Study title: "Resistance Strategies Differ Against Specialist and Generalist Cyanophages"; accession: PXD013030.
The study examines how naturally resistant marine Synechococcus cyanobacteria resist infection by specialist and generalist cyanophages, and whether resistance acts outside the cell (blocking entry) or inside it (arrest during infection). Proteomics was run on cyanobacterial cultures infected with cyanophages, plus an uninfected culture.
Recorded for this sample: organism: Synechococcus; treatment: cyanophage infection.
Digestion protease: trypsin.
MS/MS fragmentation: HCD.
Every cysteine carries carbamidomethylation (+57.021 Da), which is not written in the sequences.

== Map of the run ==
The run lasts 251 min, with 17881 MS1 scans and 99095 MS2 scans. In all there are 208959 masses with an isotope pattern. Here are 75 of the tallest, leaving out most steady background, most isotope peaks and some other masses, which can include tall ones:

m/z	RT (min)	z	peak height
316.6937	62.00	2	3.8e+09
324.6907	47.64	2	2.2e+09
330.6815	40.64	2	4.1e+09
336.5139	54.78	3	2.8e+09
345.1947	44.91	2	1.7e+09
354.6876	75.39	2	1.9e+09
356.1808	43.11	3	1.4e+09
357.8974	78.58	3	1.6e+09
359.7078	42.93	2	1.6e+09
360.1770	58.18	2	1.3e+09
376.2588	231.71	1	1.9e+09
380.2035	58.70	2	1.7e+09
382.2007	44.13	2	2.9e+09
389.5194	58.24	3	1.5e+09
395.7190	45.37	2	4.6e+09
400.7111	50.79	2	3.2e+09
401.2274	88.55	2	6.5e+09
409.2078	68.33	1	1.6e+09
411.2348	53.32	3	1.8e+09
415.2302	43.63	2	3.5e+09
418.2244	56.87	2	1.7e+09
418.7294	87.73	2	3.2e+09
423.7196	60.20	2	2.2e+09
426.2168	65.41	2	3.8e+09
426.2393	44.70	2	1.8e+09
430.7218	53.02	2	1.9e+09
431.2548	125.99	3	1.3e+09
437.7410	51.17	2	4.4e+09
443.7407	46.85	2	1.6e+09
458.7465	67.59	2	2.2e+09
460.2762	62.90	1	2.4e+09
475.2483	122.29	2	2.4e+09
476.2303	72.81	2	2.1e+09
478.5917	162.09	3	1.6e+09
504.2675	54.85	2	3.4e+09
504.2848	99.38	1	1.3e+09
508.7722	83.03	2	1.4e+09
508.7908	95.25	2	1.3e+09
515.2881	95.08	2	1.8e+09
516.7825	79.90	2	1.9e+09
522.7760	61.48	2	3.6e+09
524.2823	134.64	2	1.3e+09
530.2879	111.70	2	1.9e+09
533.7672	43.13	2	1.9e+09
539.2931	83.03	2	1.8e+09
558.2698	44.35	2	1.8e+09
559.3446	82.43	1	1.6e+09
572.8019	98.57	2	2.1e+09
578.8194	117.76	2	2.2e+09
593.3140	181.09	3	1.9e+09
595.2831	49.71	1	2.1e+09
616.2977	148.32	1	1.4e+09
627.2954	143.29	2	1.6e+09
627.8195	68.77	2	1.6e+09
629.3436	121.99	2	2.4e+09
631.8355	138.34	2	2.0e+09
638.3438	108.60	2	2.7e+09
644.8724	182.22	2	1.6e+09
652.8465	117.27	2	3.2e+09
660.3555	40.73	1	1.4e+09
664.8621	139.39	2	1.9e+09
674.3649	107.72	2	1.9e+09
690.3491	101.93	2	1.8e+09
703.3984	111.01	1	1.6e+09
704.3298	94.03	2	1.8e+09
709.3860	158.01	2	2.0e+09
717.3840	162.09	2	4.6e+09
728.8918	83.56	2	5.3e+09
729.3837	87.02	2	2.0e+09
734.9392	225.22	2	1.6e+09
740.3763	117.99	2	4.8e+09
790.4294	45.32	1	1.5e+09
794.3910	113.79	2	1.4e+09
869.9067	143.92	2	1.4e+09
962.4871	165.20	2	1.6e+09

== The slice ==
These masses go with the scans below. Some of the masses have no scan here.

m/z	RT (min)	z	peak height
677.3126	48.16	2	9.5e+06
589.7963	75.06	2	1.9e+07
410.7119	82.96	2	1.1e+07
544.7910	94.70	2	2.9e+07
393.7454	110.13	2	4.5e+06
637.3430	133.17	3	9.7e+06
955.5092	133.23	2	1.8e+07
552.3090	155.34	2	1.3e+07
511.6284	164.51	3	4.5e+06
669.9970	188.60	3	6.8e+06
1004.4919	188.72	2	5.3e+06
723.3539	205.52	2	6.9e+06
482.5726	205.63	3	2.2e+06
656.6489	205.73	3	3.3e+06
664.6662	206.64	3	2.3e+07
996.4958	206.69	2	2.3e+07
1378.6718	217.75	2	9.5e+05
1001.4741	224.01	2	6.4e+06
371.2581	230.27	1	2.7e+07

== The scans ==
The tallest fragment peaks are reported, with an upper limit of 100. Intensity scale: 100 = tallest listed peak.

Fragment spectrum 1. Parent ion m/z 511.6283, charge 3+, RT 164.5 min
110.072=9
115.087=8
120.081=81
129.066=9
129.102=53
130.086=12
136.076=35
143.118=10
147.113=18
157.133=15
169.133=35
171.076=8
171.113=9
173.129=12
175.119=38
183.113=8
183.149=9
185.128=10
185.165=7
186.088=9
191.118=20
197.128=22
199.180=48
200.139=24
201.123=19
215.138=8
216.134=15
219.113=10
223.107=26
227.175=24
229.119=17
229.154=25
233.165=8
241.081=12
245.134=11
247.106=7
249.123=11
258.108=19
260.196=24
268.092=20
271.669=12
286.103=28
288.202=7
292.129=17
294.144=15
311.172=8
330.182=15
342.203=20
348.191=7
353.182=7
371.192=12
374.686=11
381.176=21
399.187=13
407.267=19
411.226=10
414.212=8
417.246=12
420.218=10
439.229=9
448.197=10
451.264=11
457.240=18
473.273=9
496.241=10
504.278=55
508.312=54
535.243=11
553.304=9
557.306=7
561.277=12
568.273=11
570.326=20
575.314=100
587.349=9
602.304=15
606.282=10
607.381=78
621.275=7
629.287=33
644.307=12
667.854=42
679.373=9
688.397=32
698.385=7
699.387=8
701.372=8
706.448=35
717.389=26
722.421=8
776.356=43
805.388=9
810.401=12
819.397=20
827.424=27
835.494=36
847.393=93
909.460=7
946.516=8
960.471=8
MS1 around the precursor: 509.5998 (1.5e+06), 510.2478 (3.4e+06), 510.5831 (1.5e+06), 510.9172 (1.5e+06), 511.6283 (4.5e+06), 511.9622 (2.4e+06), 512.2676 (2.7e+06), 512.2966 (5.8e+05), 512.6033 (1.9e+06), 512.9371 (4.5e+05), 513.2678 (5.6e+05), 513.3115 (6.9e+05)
Candidates:
* AKQELQEVVTFLK [confident]
Annotation:
imm(F): 120.081
y1-H2O: 129.102
y1-NH3: 130.086
y1: 147.113
b2-NH3: 183.113
b2: 200.139
y2: 260.196
b3-NH3: 311.172
int VTF-H2O: 330.182
int VTF: 348.191
int QEL-H2O: 353.182
int QEL: 371.192
y3: 407.267
b7 2+: 414.212
b4-H2O: 439.229
b4: 457.240
y8-H2O 2+: 473.273
b9-H2O 2+: 504.278
y4: 508.312
b5: 570.326
y5: 607.381
b6: 698.385
y6: 706.448
b7-NH3: 810.401
b7: 827.424
y7: 835.494
b8-NH3: 909.460
y8-NH3: 946.516

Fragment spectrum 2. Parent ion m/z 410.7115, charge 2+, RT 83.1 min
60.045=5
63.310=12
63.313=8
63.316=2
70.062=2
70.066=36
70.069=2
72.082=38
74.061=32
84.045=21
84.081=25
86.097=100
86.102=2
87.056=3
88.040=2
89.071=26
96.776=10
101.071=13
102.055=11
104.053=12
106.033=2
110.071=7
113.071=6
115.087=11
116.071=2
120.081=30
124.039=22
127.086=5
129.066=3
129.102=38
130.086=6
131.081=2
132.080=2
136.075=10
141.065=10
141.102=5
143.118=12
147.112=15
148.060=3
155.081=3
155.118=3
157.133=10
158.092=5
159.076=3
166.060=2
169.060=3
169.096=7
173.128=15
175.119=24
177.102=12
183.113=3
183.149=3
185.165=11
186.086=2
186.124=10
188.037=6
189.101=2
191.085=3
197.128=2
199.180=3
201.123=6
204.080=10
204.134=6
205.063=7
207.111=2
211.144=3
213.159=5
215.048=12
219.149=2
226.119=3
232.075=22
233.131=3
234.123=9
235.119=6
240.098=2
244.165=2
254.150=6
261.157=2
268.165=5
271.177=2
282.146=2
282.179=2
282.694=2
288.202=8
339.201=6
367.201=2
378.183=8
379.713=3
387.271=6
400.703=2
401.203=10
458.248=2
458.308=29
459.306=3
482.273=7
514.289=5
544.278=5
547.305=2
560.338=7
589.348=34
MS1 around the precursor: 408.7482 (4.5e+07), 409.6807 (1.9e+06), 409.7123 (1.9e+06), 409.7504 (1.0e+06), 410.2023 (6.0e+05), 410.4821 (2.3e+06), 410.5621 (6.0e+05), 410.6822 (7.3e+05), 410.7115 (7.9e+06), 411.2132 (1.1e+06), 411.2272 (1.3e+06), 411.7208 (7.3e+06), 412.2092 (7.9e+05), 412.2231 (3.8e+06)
Candidates:
* ACMAVLR [confident]
Annotation:
imm(V): 72.082
imm(L/I): 86.097
imm(M): 104.053
y1-NH3: 158.092
y1: 175.119
a2: 204.080
b2: 232.075
y2-NH3: 271.177
y2: 288.202
y3: 387.271
y4: 458.308
y5: 589.348

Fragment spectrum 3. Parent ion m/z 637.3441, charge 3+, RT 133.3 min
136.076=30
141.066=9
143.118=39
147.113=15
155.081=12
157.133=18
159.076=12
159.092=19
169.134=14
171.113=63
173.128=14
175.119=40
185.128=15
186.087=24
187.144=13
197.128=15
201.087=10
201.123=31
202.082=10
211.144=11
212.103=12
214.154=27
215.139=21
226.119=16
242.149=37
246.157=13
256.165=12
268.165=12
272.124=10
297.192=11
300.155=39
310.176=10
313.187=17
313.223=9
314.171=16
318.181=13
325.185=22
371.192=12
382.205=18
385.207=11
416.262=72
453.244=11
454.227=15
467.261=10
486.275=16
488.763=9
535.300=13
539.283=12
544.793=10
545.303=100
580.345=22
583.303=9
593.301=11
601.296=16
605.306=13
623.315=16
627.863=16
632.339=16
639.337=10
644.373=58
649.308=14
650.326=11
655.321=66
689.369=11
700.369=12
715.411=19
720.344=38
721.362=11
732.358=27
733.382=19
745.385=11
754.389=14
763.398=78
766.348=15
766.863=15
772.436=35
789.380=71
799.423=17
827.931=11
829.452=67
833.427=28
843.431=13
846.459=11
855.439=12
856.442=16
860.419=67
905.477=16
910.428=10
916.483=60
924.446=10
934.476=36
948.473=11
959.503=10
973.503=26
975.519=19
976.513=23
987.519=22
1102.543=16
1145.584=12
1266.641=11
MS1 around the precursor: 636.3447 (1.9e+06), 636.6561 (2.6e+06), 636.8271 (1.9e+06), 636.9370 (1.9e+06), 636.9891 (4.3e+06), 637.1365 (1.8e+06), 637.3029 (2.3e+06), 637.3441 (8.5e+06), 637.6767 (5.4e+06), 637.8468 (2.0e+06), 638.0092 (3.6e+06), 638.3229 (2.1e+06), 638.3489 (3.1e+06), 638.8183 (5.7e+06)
Candidates:
* AAIGPGIGQGTASGGAVEGIAR [confident]
Annotation:
y1: 175.119
int GGA: 186.087
int SGG: 202.082
int GPG: 212.103
int AIG: 242.149
y2: 246.157
b3: 256.165
int IGP: 268.165
int AVE: 300.155
b4: 313.187
int IGPG: 325.185
int EGIA: 371.192
y4: 416.262
int PGIGQ: 453.244
b6: 467.261
y12 2+: 544.793
y5: 545.303
b7: 580.345
y6: 644.373
y7: 715.411
y8: 772.436
y18 2+: 799.423
y19 2+: 827.931
y9: 829.452
b11-H2O: 905.477
y10: 916.483
b12-H2O: 976.513
y11: 987.519
y13: 1145.584
b16: 1266.641

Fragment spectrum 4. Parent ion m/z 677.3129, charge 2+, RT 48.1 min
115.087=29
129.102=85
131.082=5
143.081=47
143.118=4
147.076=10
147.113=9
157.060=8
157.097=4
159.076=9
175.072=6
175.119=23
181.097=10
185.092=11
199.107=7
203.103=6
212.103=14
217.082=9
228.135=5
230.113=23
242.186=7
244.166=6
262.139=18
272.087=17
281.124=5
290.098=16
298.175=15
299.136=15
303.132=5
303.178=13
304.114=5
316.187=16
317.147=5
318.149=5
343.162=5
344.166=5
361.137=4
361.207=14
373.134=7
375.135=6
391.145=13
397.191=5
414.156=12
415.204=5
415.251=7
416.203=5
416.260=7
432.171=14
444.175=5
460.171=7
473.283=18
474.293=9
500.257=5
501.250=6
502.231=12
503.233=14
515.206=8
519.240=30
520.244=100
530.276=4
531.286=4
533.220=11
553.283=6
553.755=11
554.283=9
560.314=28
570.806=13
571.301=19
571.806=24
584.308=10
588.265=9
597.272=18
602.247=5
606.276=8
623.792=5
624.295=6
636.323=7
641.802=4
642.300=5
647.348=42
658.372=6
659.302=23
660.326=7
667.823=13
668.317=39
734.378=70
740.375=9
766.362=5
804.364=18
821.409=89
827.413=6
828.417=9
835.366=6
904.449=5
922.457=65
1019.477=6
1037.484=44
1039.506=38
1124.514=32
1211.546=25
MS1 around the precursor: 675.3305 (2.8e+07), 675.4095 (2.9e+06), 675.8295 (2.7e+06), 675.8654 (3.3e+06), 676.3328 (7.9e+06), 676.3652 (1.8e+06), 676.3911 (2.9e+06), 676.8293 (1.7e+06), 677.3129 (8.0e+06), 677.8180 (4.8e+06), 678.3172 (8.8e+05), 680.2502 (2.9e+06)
Candidates:
* AASSDTSSSSGLQR [confident]
Annotation:
a2: 115.087
int AS-CO: 131.082
b2: 143.081
int SS-CO: 147.076
int SS-H2O: 157.060
int AS: 159.076
int SS: 175.072
y1: 175.119
b3-H2O: 212.103
int DT: 217.082
b3: 230.113
int SSD-H2O: 272.087
int SSD: 290.098
b4-H2O: 299.136
y2: 303.178
int SDT: 304.114
b4: 317.147
int ASSD: 361.137
int SSDT: 391.145
y3: 416.260
b5: 432.171
y4: 473.283
b6-H2O: 515.206
b6: 533.220
y11-H2O 2+: 553.755
y5: 560.314
y12-H2O 2+: 597.272
y12 2+: 606.276
y13 2+: 641.802
y13 2+ isotope: 642.300
y6: 647.348
y7: 734.378
y8: 821.409
y9-H2O: 904.449
y9: 922.457
y10-H2O: 1019.477
y10: 1037.484
y11: 1124.514
y12: 1211.546

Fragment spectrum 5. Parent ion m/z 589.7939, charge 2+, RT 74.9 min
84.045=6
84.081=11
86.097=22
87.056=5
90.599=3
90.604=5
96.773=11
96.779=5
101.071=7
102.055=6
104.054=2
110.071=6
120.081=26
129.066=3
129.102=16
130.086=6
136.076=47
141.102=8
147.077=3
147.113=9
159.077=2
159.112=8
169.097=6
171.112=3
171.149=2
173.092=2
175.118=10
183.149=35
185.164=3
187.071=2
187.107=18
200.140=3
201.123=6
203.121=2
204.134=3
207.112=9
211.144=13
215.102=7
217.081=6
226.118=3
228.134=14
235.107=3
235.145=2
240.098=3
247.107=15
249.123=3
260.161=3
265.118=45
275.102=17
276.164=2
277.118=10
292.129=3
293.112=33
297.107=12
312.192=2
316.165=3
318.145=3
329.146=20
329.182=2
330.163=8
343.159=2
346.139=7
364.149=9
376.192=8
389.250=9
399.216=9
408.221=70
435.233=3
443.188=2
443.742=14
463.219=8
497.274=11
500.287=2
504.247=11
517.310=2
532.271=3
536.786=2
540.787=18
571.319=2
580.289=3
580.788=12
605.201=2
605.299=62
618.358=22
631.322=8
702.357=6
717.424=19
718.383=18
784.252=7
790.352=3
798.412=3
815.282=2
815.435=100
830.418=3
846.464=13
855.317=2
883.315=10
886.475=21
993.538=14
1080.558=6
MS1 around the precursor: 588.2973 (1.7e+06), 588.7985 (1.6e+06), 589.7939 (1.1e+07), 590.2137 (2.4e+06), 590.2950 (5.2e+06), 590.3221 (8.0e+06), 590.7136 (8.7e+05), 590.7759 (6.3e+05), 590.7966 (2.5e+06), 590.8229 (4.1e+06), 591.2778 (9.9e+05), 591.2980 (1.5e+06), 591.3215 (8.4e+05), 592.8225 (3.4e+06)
Candidates:
* EYAPITQNSR [confident]
Annotation:
imm(E-H2O): 84.045
imm(L/I): 86.097
imm(N): 87.056
imm(Q): 101.071
a1: 102.055
imm(Y): 136.076
int AP-CO: 141.102
int AP: 169.097
y1: 175.118
int PI-CO: 183.149
int YA-CO: 207.112
int PI: 211.144
int YA: 235.107
a2: 265.118
b2-H2O: 275.102
b2: 293.112
int PIT: 312.192
b3-H2O: 346.139
b3: 364.149
y3: 376.192
y7-H2O 2+: 399.216
y7 2+: 408.221
b4-H2O: 443.188
y8 2+: 443.742
y4: 504.247
precursor-H2O 2+: 580.788
y5: 605.299
y6: 718.383
y7-NH3: 798.412
y7: 815.435
y8: 886.475

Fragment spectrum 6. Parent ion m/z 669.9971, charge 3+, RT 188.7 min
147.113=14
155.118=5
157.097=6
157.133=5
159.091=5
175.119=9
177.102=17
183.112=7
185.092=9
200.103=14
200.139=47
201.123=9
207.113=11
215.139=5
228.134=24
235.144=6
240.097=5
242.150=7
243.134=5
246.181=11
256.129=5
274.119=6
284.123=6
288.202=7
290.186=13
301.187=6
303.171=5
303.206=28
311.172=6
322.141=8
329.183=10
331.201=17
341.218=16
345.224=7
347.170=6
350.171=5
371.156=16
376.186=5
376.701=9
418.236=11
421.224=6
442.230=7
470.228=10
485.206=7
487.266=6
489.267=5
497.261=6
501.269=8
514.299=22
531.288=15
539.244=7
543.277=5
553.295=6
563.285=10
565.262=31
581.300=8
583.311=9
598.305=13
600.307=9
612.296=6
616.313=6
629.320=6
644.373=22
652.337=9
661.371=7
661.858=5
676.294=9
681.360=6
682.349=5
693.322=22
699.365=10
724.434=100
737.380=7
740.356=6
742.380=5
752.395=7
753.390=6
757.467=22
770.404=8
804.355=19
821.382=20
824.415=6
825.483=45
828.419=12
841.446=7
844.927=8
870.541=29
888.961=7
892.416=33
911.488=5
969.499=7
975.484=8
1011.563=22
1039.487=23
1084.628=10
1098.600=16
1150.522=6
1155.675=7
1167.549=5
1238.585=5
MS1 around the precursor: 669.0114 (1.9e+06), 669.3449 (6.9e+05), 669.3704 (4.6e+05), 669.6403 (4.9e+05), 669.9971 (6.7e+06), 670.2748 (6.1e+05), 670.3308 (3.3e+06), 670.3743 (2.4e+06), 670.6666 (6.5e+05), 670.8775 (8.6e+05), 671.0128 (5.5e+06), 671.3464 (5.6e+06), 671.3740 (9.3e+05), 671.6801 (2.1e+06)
Candidates:
* NLLEQTAAQFAQQGM[Oxidation]DVK [confident]
Annotation:
y1: 147.113
a2: 200.139
b2: 228.134
y2: 246.181
b3: 341.218
int AQF: 347.170
y5-CH4SO: 501.269
y5: 565.262
y6-CH4SO: 629.320
y6-NH3: 676.294
b6-H2O: 681.360
y6: 693.322
b6: 699.365
b7-H2O: 752.395
b7: 770.404
y7-NH3: 804.355
y7: 821.382
b8-NH3: 824.415
y8-CH4SO: 828.419
b8: 841.446
y8: 892.416
b9: 969.499
y9-CH4SO: 975.484
y9: 1039.487
y10-NH3: 1150.522
y10: 1167.549
y11: 1238.585

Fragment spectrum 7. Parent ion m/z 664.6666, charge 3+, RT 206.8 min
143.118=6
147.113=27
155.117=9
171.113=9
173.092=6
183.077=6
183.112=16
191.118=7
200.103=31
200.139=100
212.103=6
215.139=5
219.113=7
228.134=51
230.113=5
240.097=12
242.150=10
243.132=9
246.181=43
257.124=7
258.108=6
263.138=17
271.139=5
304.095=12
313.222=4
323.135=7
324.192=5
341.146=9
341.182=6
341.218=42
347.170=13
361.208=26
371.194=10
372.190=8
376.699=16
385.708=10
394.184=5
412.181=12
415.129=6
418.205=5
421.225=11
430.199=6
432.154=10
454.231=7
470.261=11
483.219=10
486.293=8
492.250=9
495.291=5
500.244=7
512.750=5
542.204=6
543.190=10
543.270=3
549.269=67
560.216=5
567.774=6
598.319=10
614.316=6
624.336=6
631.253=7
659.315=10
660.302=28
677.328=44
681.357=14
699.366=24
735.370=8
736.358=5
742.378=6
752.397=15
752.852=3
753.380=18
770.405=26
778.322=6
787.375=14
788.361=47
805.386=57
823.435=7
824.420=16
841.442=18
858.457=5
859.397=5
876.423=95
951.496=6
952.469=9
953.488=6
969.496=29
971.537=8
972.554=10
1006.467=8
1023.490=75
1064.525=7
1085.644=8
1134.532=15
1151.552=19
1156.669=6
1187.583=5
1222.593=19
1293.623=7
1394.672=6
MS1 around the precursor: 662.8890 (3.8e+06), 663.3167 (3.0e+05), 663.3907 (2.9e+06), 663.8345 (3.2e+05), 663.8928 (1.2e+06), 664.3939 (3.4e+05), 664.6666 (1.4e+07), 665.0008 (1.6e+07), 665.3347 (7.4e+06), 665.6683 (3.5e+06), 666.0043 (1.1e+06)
Compared with scan 6, this peptide measures about 15.99 Da lighter. The peaks in common include scan 6's b2, b3, b6, b7, b8, b9, y1 and y2. Moved by the same mass: scan 6's y5 to 549.269, y6 to 677.328, y7 to 805.386, y8 to 876.423, y9 to 1023.490.
Candidates:
* NLLEQTAAQFAQQGMDVK [confident]
Annotation:
y1: 147.113
int TA: 173.092
int FA-CO: 191.118
int AQ: 200.103
a2: 200.139
int QT-H2O: 212.103
int LE-CO: 215.139
int FA: 219.113
b2: 228.134
int QT: 230.113
int EQ-H2O: 240.097
int LE: 243.132
y2: 246.181
int QQ: 257.124
int EQ: 258.108
int AAQ: 271.139
int GMD: 304.095
a3: 313.222
b3-NH3: 324.192
b3: 341.218
int AQF: 347.170
y3: 361.208
int LEQ: 371.194
int QTAA: 372.190
int AAQF: 418.205
y8-NH3 2+: 430.199
int QGMD: 432.154
b4: 470.261
y4: 492.250
y5: 549.269
b5: 598.319
y6-H2O: 659.315
y6-NH3: 660.302
y6: 677.328
b6-H2O: 681.357
b6: 699.366
b7-H2O: 752.397
b7-NH3: 753.380
b7: 770.405
y7-H2O: 787.375
y7-NH3: 788.361
y7: 805.386
b8-H2O: 823.435
b8-NH3: 824.420
b8: 841.442
y8-NH3: 859.397
y8: 876.423
b9-H2O: 951.496
b9-NH3: 952.469
b9: 969.496
y9-NH3: 1006.467
y9: 1023.490
y10-NH3: 1134.532
y10: 1151.552
y11: 1222.593
y12: 1293.623
y13: 1394.672

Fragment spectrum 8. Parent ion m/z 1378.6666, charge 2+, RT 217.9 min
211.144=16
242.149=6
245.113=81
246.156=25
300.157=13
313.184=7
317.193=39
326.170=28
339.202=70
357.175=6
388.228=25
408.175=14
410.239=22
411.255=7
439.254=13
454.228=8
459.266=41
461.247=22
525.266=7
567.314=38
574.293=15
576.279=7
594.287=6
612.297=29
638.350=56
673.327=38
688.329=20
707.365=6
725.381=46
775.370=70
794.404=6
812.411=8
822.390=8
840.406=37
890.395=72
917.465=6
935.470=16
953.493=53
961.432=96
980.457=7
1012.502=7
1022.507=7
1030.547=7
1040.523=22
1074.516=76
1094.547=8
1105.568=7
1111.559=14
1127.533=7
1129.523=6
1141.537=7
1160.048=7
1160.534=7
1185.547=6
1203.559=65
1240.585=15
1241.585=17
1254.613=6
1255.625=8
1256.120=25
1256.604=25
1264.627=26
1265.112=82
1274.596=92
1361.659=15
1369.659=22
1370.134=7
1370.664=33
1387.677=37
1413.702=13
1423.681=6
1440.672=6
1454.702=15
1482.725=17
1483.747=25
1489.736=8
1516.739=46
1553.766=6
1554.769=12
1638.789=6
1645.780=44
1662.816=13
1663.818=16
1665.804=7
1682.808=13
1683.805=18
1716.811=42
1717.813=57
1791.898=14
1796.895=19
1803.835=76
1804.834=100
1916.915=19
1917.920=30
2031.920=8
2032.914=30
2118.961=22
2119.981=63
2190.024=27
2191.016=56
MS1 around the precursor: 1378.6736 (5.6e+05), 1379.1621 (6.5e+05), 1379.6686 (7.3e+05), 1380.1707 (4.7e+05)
Candidates:
* LDPLQASDLSAEELAELADSNDAAAAR [confident]
Annotation:
int PL: 211.144
int LQ: 242.149
y2: 246.156
int LAD: 300.157
int LQA: 313.184
y3: 317.193
b3: 326.170
int PLQ: 339.202
y4: 388.228
int PLQA: 410.239
b4: 439.254
int DPLQ: 454.228
y5: 459.266
b5: 567.314
y6: 574.293
int PLQASD: 612.297
b6: 638.350
y7: 688.329
b7-H2O: 707.365
b7: 725.381
y8: 775.370
a8: 812.411
b8-H2O: 822.390
b8: 840.406
y9: 890.395
b9: 953.493
y10: 961.432
b10-H2O: 1022.507
b10: 1040.523
y11: 1074.516
b11: 1111.559
y12-H2O: 1185.547
y12: 1203.559
y13: 1274.596
y14-NH3: 1370.664
y14: 1387.677
b14: 1482.725
b15: 1553.766
b16: 1682.808
b16 isotope: 1683.805
y17: 1716.811
y17 isotope: 1717.813
y18: 1803.835
y18 isotope: 1804.834
y19: 1916.915
y19 isotope: 1917.920
y21: 2118.961
y22: 2190.024
y22 isotope: 2191.016

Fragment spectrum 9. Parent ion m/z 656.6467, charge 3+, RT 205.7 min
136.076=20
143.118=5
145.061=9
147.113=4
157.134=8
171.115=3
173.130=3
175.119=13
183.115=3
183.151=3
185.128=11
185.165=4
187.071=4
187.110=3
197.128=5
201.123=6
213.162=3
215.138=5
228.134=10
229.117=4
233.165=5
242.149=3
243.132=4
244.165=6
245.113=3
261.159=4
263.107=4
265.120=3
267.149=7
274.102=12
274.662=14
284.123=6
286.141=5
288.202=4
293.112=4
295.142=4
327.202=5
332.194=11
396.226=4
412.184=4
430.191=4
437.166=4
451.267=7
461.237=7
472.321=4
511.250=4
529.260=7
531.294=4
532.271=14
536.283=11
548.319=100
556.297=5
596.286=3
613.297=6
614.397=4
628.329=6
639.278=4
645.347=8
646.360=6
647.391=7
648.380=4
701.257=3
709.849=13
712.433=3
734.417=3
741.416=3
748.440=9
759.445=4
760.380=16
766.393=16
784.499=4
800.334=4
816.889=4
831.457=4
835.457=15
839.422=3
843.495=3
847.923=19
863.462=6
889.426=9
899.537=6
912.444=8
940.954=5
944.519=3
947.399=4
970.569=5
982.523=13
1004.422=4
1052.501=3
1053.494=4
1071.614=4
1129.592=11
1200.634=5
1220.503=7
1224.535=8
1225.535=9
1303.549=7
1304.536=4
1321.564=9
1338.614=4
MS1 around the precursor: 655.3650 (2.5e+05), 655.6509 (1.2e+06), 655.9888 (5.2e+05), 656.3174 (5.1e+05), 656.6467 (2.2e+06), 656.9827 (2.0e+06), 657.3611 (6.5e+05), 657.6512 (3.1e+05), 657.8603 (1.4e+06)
Candidates:
* SGEYLEVFGTDTVPYLR, carrying a sodium ion in place of a proton (+21.982 Da) at an undetermined site [probable]
Annotation:
imm(Y): 136.076
b2: 145.061
int TV-CO: 173.130
y1: 175.119
int TV-H2O: 183.115
int GE: 187.071
int VP: 197.128
int TV: 201.123
int EY-CO: 265.120
b3: 274.102
y4 2+: 274.662
y2: 288.202
int EY: 293.112
b4: 437.166
y3: 451.267
int TVPY: 461.237
int LE[Cation:Na]VF: 511.250
y4-NH3: 531.294
y4: 548.319
y5: 647.391
y12 2+: 709.849
y6: 748.440
y13 2+: 766.393
b7: 800.334
y14-NH3 2+: 839.422
y14 2+: 847.923
y7: 863.462
y15 2+: 912.444
y16 2+: 940.954
b8: 947.399
b9: 1004.422
b11: 1220.503
b12-H2O: 1303.549
b12: 1321.564

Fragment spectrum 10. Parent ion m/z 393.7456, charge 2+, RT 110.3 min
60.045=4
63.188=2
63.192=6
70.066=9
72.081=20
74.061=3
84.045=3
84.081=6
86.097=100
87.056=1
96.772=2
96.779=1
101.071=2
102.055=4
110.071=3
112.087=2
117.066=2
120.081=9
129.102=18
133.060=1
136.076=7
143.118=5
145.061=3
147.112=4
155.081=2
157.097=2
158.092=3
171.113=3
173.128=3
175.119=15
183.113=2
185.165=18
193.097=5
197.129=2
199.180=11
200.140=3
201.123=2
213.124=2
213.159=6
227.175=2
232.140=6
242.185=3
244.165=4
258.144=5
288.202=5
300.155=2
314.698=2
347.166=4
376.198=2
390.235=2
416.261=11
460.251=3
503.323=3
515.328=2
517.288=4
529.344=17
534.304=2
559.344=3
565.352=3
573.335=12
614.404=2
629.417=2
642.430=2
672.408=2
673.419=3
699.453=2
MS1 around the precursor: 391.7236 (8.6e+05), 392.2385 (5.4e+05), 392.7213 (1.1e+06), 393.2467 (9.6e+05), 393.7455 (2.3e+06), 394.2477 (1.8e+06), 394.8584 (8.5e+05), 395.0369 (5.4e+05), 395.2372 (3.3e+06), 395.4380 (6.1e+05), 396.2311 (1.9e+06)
Candidates:
* SGLIQLR [confident]
Annotation:
a1: 60.045
imm(Q-NH3): 84.045
imm(L/I): 86.097
imm(Q): 101.071
imm(R-NH3): 112.087
a2: 117.066
int GL-CO: 143.118
b2: 145.061
y1-NH3: 158.092
int GL: 171.113
y1: 175.119
int LI-CO: 199.180
int LI: 227.175
b3: 258.144
y2: 288.202
y3: 416.261
y4: 529.344
y5: 642.430
y6: 699.453

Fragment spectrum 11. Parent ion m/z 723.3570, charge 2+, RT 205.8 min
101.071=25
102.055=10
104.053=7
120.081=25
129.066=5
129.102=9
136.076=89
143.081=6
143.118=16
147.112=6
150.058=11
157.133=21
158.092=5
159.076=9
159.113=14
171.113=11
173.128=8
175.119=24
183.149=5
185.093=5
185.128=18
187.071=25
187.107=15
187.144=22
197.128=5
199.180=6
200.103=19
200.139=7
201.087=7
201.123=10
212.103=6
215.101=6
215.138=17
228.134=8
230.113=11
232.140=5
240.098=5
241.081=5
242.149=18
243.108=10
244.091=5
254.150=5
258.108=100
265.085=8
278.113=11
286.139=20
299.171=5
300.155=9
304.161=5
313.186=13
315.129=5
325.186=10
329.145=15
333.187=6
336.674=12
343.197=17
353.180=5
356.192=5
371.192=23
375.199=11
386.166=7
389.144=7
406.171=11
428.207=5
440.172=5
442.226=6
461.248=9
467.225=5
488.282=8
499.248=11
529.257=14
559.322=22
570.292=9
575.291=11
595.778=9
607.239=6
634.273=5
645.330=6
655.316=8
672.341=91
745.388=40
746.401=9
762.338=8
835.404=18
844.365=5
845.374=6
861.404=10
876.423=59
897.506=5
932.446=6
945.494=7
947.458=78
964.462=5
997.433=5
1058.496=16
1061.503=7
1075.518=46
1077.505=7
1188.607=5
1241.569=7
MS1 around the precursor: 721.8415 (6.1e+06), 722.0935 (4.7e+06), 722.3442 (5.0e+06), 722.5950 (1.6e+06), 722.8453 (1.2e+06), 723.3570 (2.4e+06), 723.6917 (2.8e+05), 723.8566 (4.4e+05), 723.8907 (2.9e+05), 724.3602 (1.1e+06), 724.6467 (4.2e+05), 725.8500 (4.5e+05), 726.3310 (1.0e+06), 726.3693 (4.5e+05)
Candidates:
* ADALQAMADALAER [confident]
Annotation:
imm(Q): 101.071
imm(E): 102.055
imm(M): 104.053
y1-NH3: 158.092
a2: 159.076
y1: 175.119
b2: 187.071
a3: 230.113
b3-H2O: 240.098
b3: 258.108
int DAL: 300.155
y2: 304.161
int ALQ: 313.186
a4: 343.197
b4-H2O: 353.180
b4: 371.192
y3: 375.199
y4: 488.282
b5: 499.248
y10-H2O 2+: 529.257
y5: 559.322
b6: 570.292
y7: 745.388
y8: 876.423
y9: 947.458
y10-NH3: 1058.496
y10: 1075.518
y11: 1188.607
Probably mixed in: LAGNYDQVAQEAVDAVYNQYPNGATGR, charge 4, m/z 721.84; its peaks: b2 185.128, y2 232.140, b3 242.149, y3 333.187, b4 356.192, y5 461.248, y6 575.291, y7 672.341, b7 762.338, y8 835.404, b8 861.404, b9 932.446, y10 1077.505

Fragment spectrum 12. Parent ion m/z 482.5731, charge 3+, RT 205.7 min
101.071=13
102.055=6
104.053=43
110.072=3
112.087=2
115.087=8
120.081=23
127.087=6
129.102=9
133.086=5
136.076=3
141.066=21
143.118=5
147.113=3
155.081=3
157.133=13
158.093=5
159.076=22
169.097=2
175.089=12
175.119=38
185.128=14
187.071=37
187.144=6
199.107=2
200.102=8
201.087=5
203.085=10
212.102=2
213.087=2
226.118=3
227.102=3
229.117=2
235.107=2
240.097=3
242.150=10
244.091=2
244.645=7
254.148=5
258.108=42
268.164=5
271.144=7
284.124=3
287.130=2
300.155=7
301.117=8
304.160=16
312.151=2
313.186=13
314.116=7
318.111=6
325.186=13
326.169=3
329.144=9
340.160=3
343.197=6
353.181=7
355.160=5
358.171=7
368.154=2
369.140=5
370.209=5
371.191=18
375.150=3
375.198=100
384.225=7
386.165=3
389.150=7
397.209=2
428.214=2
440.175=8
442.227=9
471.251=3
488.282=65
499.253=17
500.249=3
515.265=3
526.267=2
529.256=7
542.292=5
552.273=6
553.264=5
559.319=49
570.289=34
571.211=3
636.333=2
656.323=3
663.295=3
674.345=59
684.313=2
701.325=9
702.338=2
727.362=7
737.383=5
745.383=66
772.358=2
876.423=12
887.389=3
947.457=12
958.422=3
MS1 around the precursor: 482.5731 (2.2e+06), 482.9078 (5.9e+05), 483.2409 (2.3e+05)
Same neutral mass as scan 11, in a different charge state and at about the same time. The peaks in common include scan 11's y1, y2, y3, y4, y5, y7, y8 and y9.
Candidates:
* ADALQAMADALAER [confident]
Annotation:
imm(Q): 101.071
imm(E): 102.055
imm(M): 104.053
imm(R-NH3): 112.087
int AL-CO: 157.133
y1-NH3: 158.093
a2: 159.076
int AM-CO: 175.089
y1: 175.119
int AL: 185.128
b2: 187.071
int QA: 200.102
int AE: 201.087
int AM: 203.085
b3-H2O: 240.097
int LQ: 242.150
y4 2+: 244.645
b3: 258.108
int DAL: 300.155
y2: 304.160
int ALQ: 313.186
int MAD: 318.111
a4: 343.197
b4-H2O: 353.181
y3-NH3: 358.171
b4: 371.191
y3: 375.198
int ALQA: 384.225
int AMAD: 389.150
int DALQ: 428.214
y4-NH3: 471.251
y4: 488.282
b5: 499.253
y10-H2O 2+: 529.256
y5-NH3: 542.292
b6-H2O: 552.273
b6-NH3: 553.264
y5: 559.319
b6: 570.289
y6: 674.345
b7: 701.325
y7: 745.383
b8: 772.358
y8: 876.423
b9: 887.389
y9: 947.457
b10: 958.422

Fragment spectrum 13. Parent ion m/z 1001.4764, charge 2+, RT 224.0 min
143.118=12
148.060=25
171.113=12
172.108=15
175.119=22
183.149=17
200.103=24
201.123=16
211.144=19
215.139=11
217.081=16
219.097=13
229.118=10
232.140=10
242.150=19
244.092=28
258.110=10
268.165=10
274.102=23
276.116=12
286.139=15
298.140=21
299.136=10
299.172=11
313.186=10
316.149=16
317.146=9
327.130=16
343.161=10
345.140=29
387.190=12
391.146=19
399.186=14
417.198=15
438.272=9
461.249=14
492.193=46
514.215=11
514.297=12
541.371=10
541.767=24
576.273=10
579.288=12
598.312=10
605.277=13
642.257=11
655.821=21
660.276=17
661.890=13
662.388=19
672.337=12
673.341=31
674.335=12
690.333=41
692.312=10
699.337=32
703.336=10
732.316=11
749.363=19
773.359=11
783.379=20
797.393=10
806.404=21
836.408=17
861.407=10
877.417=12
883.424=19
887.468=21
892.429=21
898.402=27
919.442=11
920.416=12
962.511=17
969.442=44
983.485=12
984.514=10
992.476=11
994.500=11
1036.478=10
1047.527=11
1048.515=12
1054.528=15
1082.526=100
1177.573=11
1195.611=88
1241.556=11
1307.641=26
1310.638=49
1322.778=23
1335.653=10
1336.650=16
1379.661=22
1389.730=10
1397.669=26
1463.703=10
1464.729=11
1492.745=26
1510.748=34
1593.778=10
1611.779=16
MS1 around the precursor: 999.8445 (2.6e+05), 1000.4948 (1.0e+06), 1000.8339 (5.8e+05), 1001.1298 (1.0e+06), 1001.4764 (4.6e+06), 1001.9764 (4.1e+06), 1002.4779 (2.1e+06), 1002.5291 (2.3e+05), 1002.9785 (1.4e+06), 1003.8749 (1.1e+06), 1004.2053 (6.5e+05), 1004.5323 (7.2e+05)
Candidates:
* LQAEHGFDALIDSLTDGAE [confident]
Annotation:
y1: 148.060
int QA-CO: 172.108
int QA: 200.103
int SL: 201.123
int LT: 215.139
int TD: 217.081
y2: 219.097
int ID: 229.118
b2: 242.150
int DGA: 244.092
y3-H2O: 258.110
int TDG: 274.102
y3: 276.116
int IDS-H2O: 298.140
b3: 313.186
int IDS: 316.149
int TDGA: 345.140
int LTDG: 387.190
y4: 391.146
int DSLT: 417.198
y5: 492.193
b10 2+: 541.767
b5: 579.288
b11 2+: 598.312
y6: 605.277
b12 2+: 655.821
b13-H2O 2+: 690.333
y7: 692.312
b13 2+: 699.337
b7: 783.379
b15-H2O 2+: 797.393
b15 2+: 806.404
b17-H2O 2+: 883.424
b17 2+: 892.429
b8: 898.402
y9: 920.416
b9: 969.442
precursor-H2O 2+: 992.476
a10: 1054.528
b10: 1082.526
b11: 1195.611
b12: 1310.638
b13-H2O: 1379.661
b13: 1397.669
b14-H2O: 1492.745
b14: 1510.748
b15-H2O: 1593.778

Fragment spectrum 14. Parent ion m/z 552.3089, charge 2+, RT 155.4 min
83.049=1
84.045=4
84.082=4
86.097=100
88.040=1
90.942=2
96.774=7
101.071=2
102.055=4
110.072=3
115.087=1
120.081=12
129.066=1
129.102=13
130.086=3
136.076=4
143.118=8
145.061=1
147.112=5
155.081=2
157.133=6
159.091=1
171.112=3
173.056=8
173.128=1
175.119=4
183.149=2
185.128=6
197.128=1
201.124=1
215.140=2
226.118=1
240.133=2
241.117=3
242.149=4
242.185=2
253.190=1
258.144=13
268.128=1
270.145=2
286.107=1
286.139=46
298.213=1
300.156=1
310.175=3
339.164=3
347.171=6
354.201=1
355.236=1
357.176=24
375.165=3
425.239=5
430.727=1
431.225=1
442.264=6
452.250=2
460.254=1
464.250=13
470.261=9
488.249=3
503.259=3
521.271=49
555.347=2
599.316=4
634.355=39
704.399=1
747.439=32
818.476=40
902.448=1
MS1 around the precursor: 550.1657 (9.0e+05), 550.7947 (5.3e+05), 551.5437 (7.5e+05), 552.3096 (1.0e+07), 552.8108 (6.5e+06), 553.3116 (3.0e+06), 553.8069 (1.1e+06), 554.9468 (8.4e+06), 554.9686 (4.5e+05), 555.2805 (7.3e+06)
Candidates:
* DGLALLGPGYK [confident]
Annotation:
imm(K-NH3): 84.082
imm(L/I): 86.097
a1: 88.040
y1-H2O: 129.102
y1-NH3: 130.086
imm(Y): 136.076
int GL-CO: 143.118
a2: 145.061
y1: 147.112
int GP: 155.081
int LA-CO: 157.133
int GL: 171.112
b2: 173.056
int LA: 185.128
int GLA: 242.149
a3: 258.144
b3-H2O: 268.128
b3: 286.139
int LAL: 298.213
y2: 310.175
b4-H2O: 339.164
int GLAL: 355.236
b4: 357.176
int GPGY: 375.165
a5: 442.264
b5-H2O: 452.250
y4: 464.250
b5: 470.261
y5: 521.271
y6: 634.355
y7: 747.439
y8: 818.476

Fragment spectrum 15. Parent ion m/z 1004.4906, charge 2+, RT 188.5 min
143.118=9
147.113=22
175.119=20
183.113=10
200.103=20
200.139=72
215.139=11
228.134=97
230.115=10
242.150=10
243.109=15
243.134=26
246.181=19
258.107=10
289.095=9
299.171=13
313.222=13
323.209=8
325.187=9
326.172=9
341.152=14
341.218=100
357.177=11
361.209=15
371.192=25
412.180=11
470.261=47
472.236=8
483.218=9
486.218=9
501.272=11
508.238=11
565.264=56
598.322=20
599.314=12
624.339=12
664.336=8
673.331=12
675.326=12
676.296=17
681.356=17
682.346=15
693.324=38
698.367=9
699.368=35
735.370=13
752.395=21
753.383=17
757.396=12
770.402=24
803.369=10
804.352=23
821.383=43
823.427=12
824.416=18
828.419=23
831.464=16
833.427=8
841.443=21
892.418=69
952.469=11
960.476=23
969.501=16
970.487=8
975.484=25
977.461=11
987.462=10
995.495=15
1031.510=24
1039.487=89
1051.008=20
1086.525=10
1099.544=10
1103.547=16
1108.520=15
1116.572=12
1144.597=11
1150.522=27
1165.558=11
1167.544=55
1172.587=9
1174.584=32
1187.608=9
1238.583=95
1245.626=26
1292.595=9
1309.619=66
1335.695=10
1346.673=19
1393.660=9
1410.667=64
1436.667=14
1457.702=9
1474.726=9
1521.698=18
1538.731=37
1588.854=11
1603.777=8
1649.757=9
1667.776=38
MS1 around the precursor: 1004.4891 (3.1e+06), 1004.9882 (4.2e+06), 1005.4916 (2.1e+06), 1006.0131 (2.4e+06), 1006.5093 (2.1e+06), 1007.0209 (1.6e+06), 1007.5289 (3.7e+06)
The same neutral mass as scan 6, in a different charge state and at about the same time. The peaks in common include that scan's y2, y5, y6, y7, y8, y9, y10 and y11.
Candidates:
* NLLEQTAAQFAQQGM[Oxidation]DVK [confident]
Annotation:
y1: 147.113
int AQ: 200.103
a2: 200.139
int LE-CO: 215.139
b2: 228.134
int QT: 230.115
int LE: 243.134
y2: 246.181
int EQ: 258.107
a3: 313.222
b3-H2O: 323.209
b3: 341.218
y3: 361.209
int LEQ: 371.192
b4: 470.261
y5: 565.264
b5: 598.322
y6-NH3: 676.296
b6-H2O: 681.356
b6-NH3: 682.346
y6: 693.324
b6: 699.368
b7-H2O: 752.395
b7-NH3: 753.383
b7: 770.402
y7-H2O: 803.369
y7-NH3: 804.352
y7: 821.383
b8-H2O: 823.427
b8-NH3: 824.416
y8-CH4SO: 828.419
b8: 841.443
y8: 892.418
b9-NH3: 952.469
b9: 969.501
y9-CH4SO: 975.484
precursor-H2O 2+: 995.495
y9: 1039.487
b10-NH3: 1099.544
y10-CH4SO: 1103.547
b10: 1116.572
y10-NH3: 1150.522
y10: 1167.544
y11-CH4SO: 1174.584
b11: 1187.608
y11: 1238.583
y12-CH4SO: 1245.626
y12-NH3: 1292.595
y12: 1309.619
y13-CH4SO: 1346.673
y13: 1410.667
y14-CH4SO: 1474.726
y14-NH3: 1521.698
y14: 1538.731
y15-CH4SO: 1603.777
y15-H2O: 1649.757
y15: 1667.776

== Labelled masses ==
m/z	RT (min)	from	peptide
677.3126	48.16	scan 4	AASSDTSSSSGLQR
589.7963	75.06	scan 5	EYAPITQNSR
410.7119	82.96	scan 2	ACMAVLR
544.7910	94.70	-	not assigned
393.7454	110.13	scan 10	SGLIQLR
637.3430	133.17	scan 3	AAIGPGIGQGTASGGAVEGIAR
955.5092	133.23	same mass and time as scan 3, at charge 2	AAIGPGIGQGTASGGAVEGIAR
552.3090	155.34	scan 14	DGLALLGPGYK
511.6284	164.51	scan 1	AKQELQEVVTFLK
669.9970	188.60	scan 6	NLLEQTAAQFAQQGM[Oxidation]DVK
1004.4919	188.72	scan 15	NLLEQTAAQFAQQGM[Oxidation]DVK
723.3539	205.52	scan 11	ADALQAMADALAER
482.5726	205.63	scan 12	ADALQAMADALAER
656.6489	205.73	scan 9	SGEYLEVFGTDTVPYLR + a sodium ion in place of a proton (+21.982 Da) (site open)
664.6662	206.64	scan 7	NLLEQTAAQFAQQGMDVK
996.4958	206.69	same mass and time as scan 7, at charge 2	NLLEQTAAQFAQQGMDVK
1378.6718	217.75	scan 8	LDPLQASDLSAEELAELADSNDAAAAR
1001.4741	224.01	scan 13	LQAEHGFDALIDSLTDGAE
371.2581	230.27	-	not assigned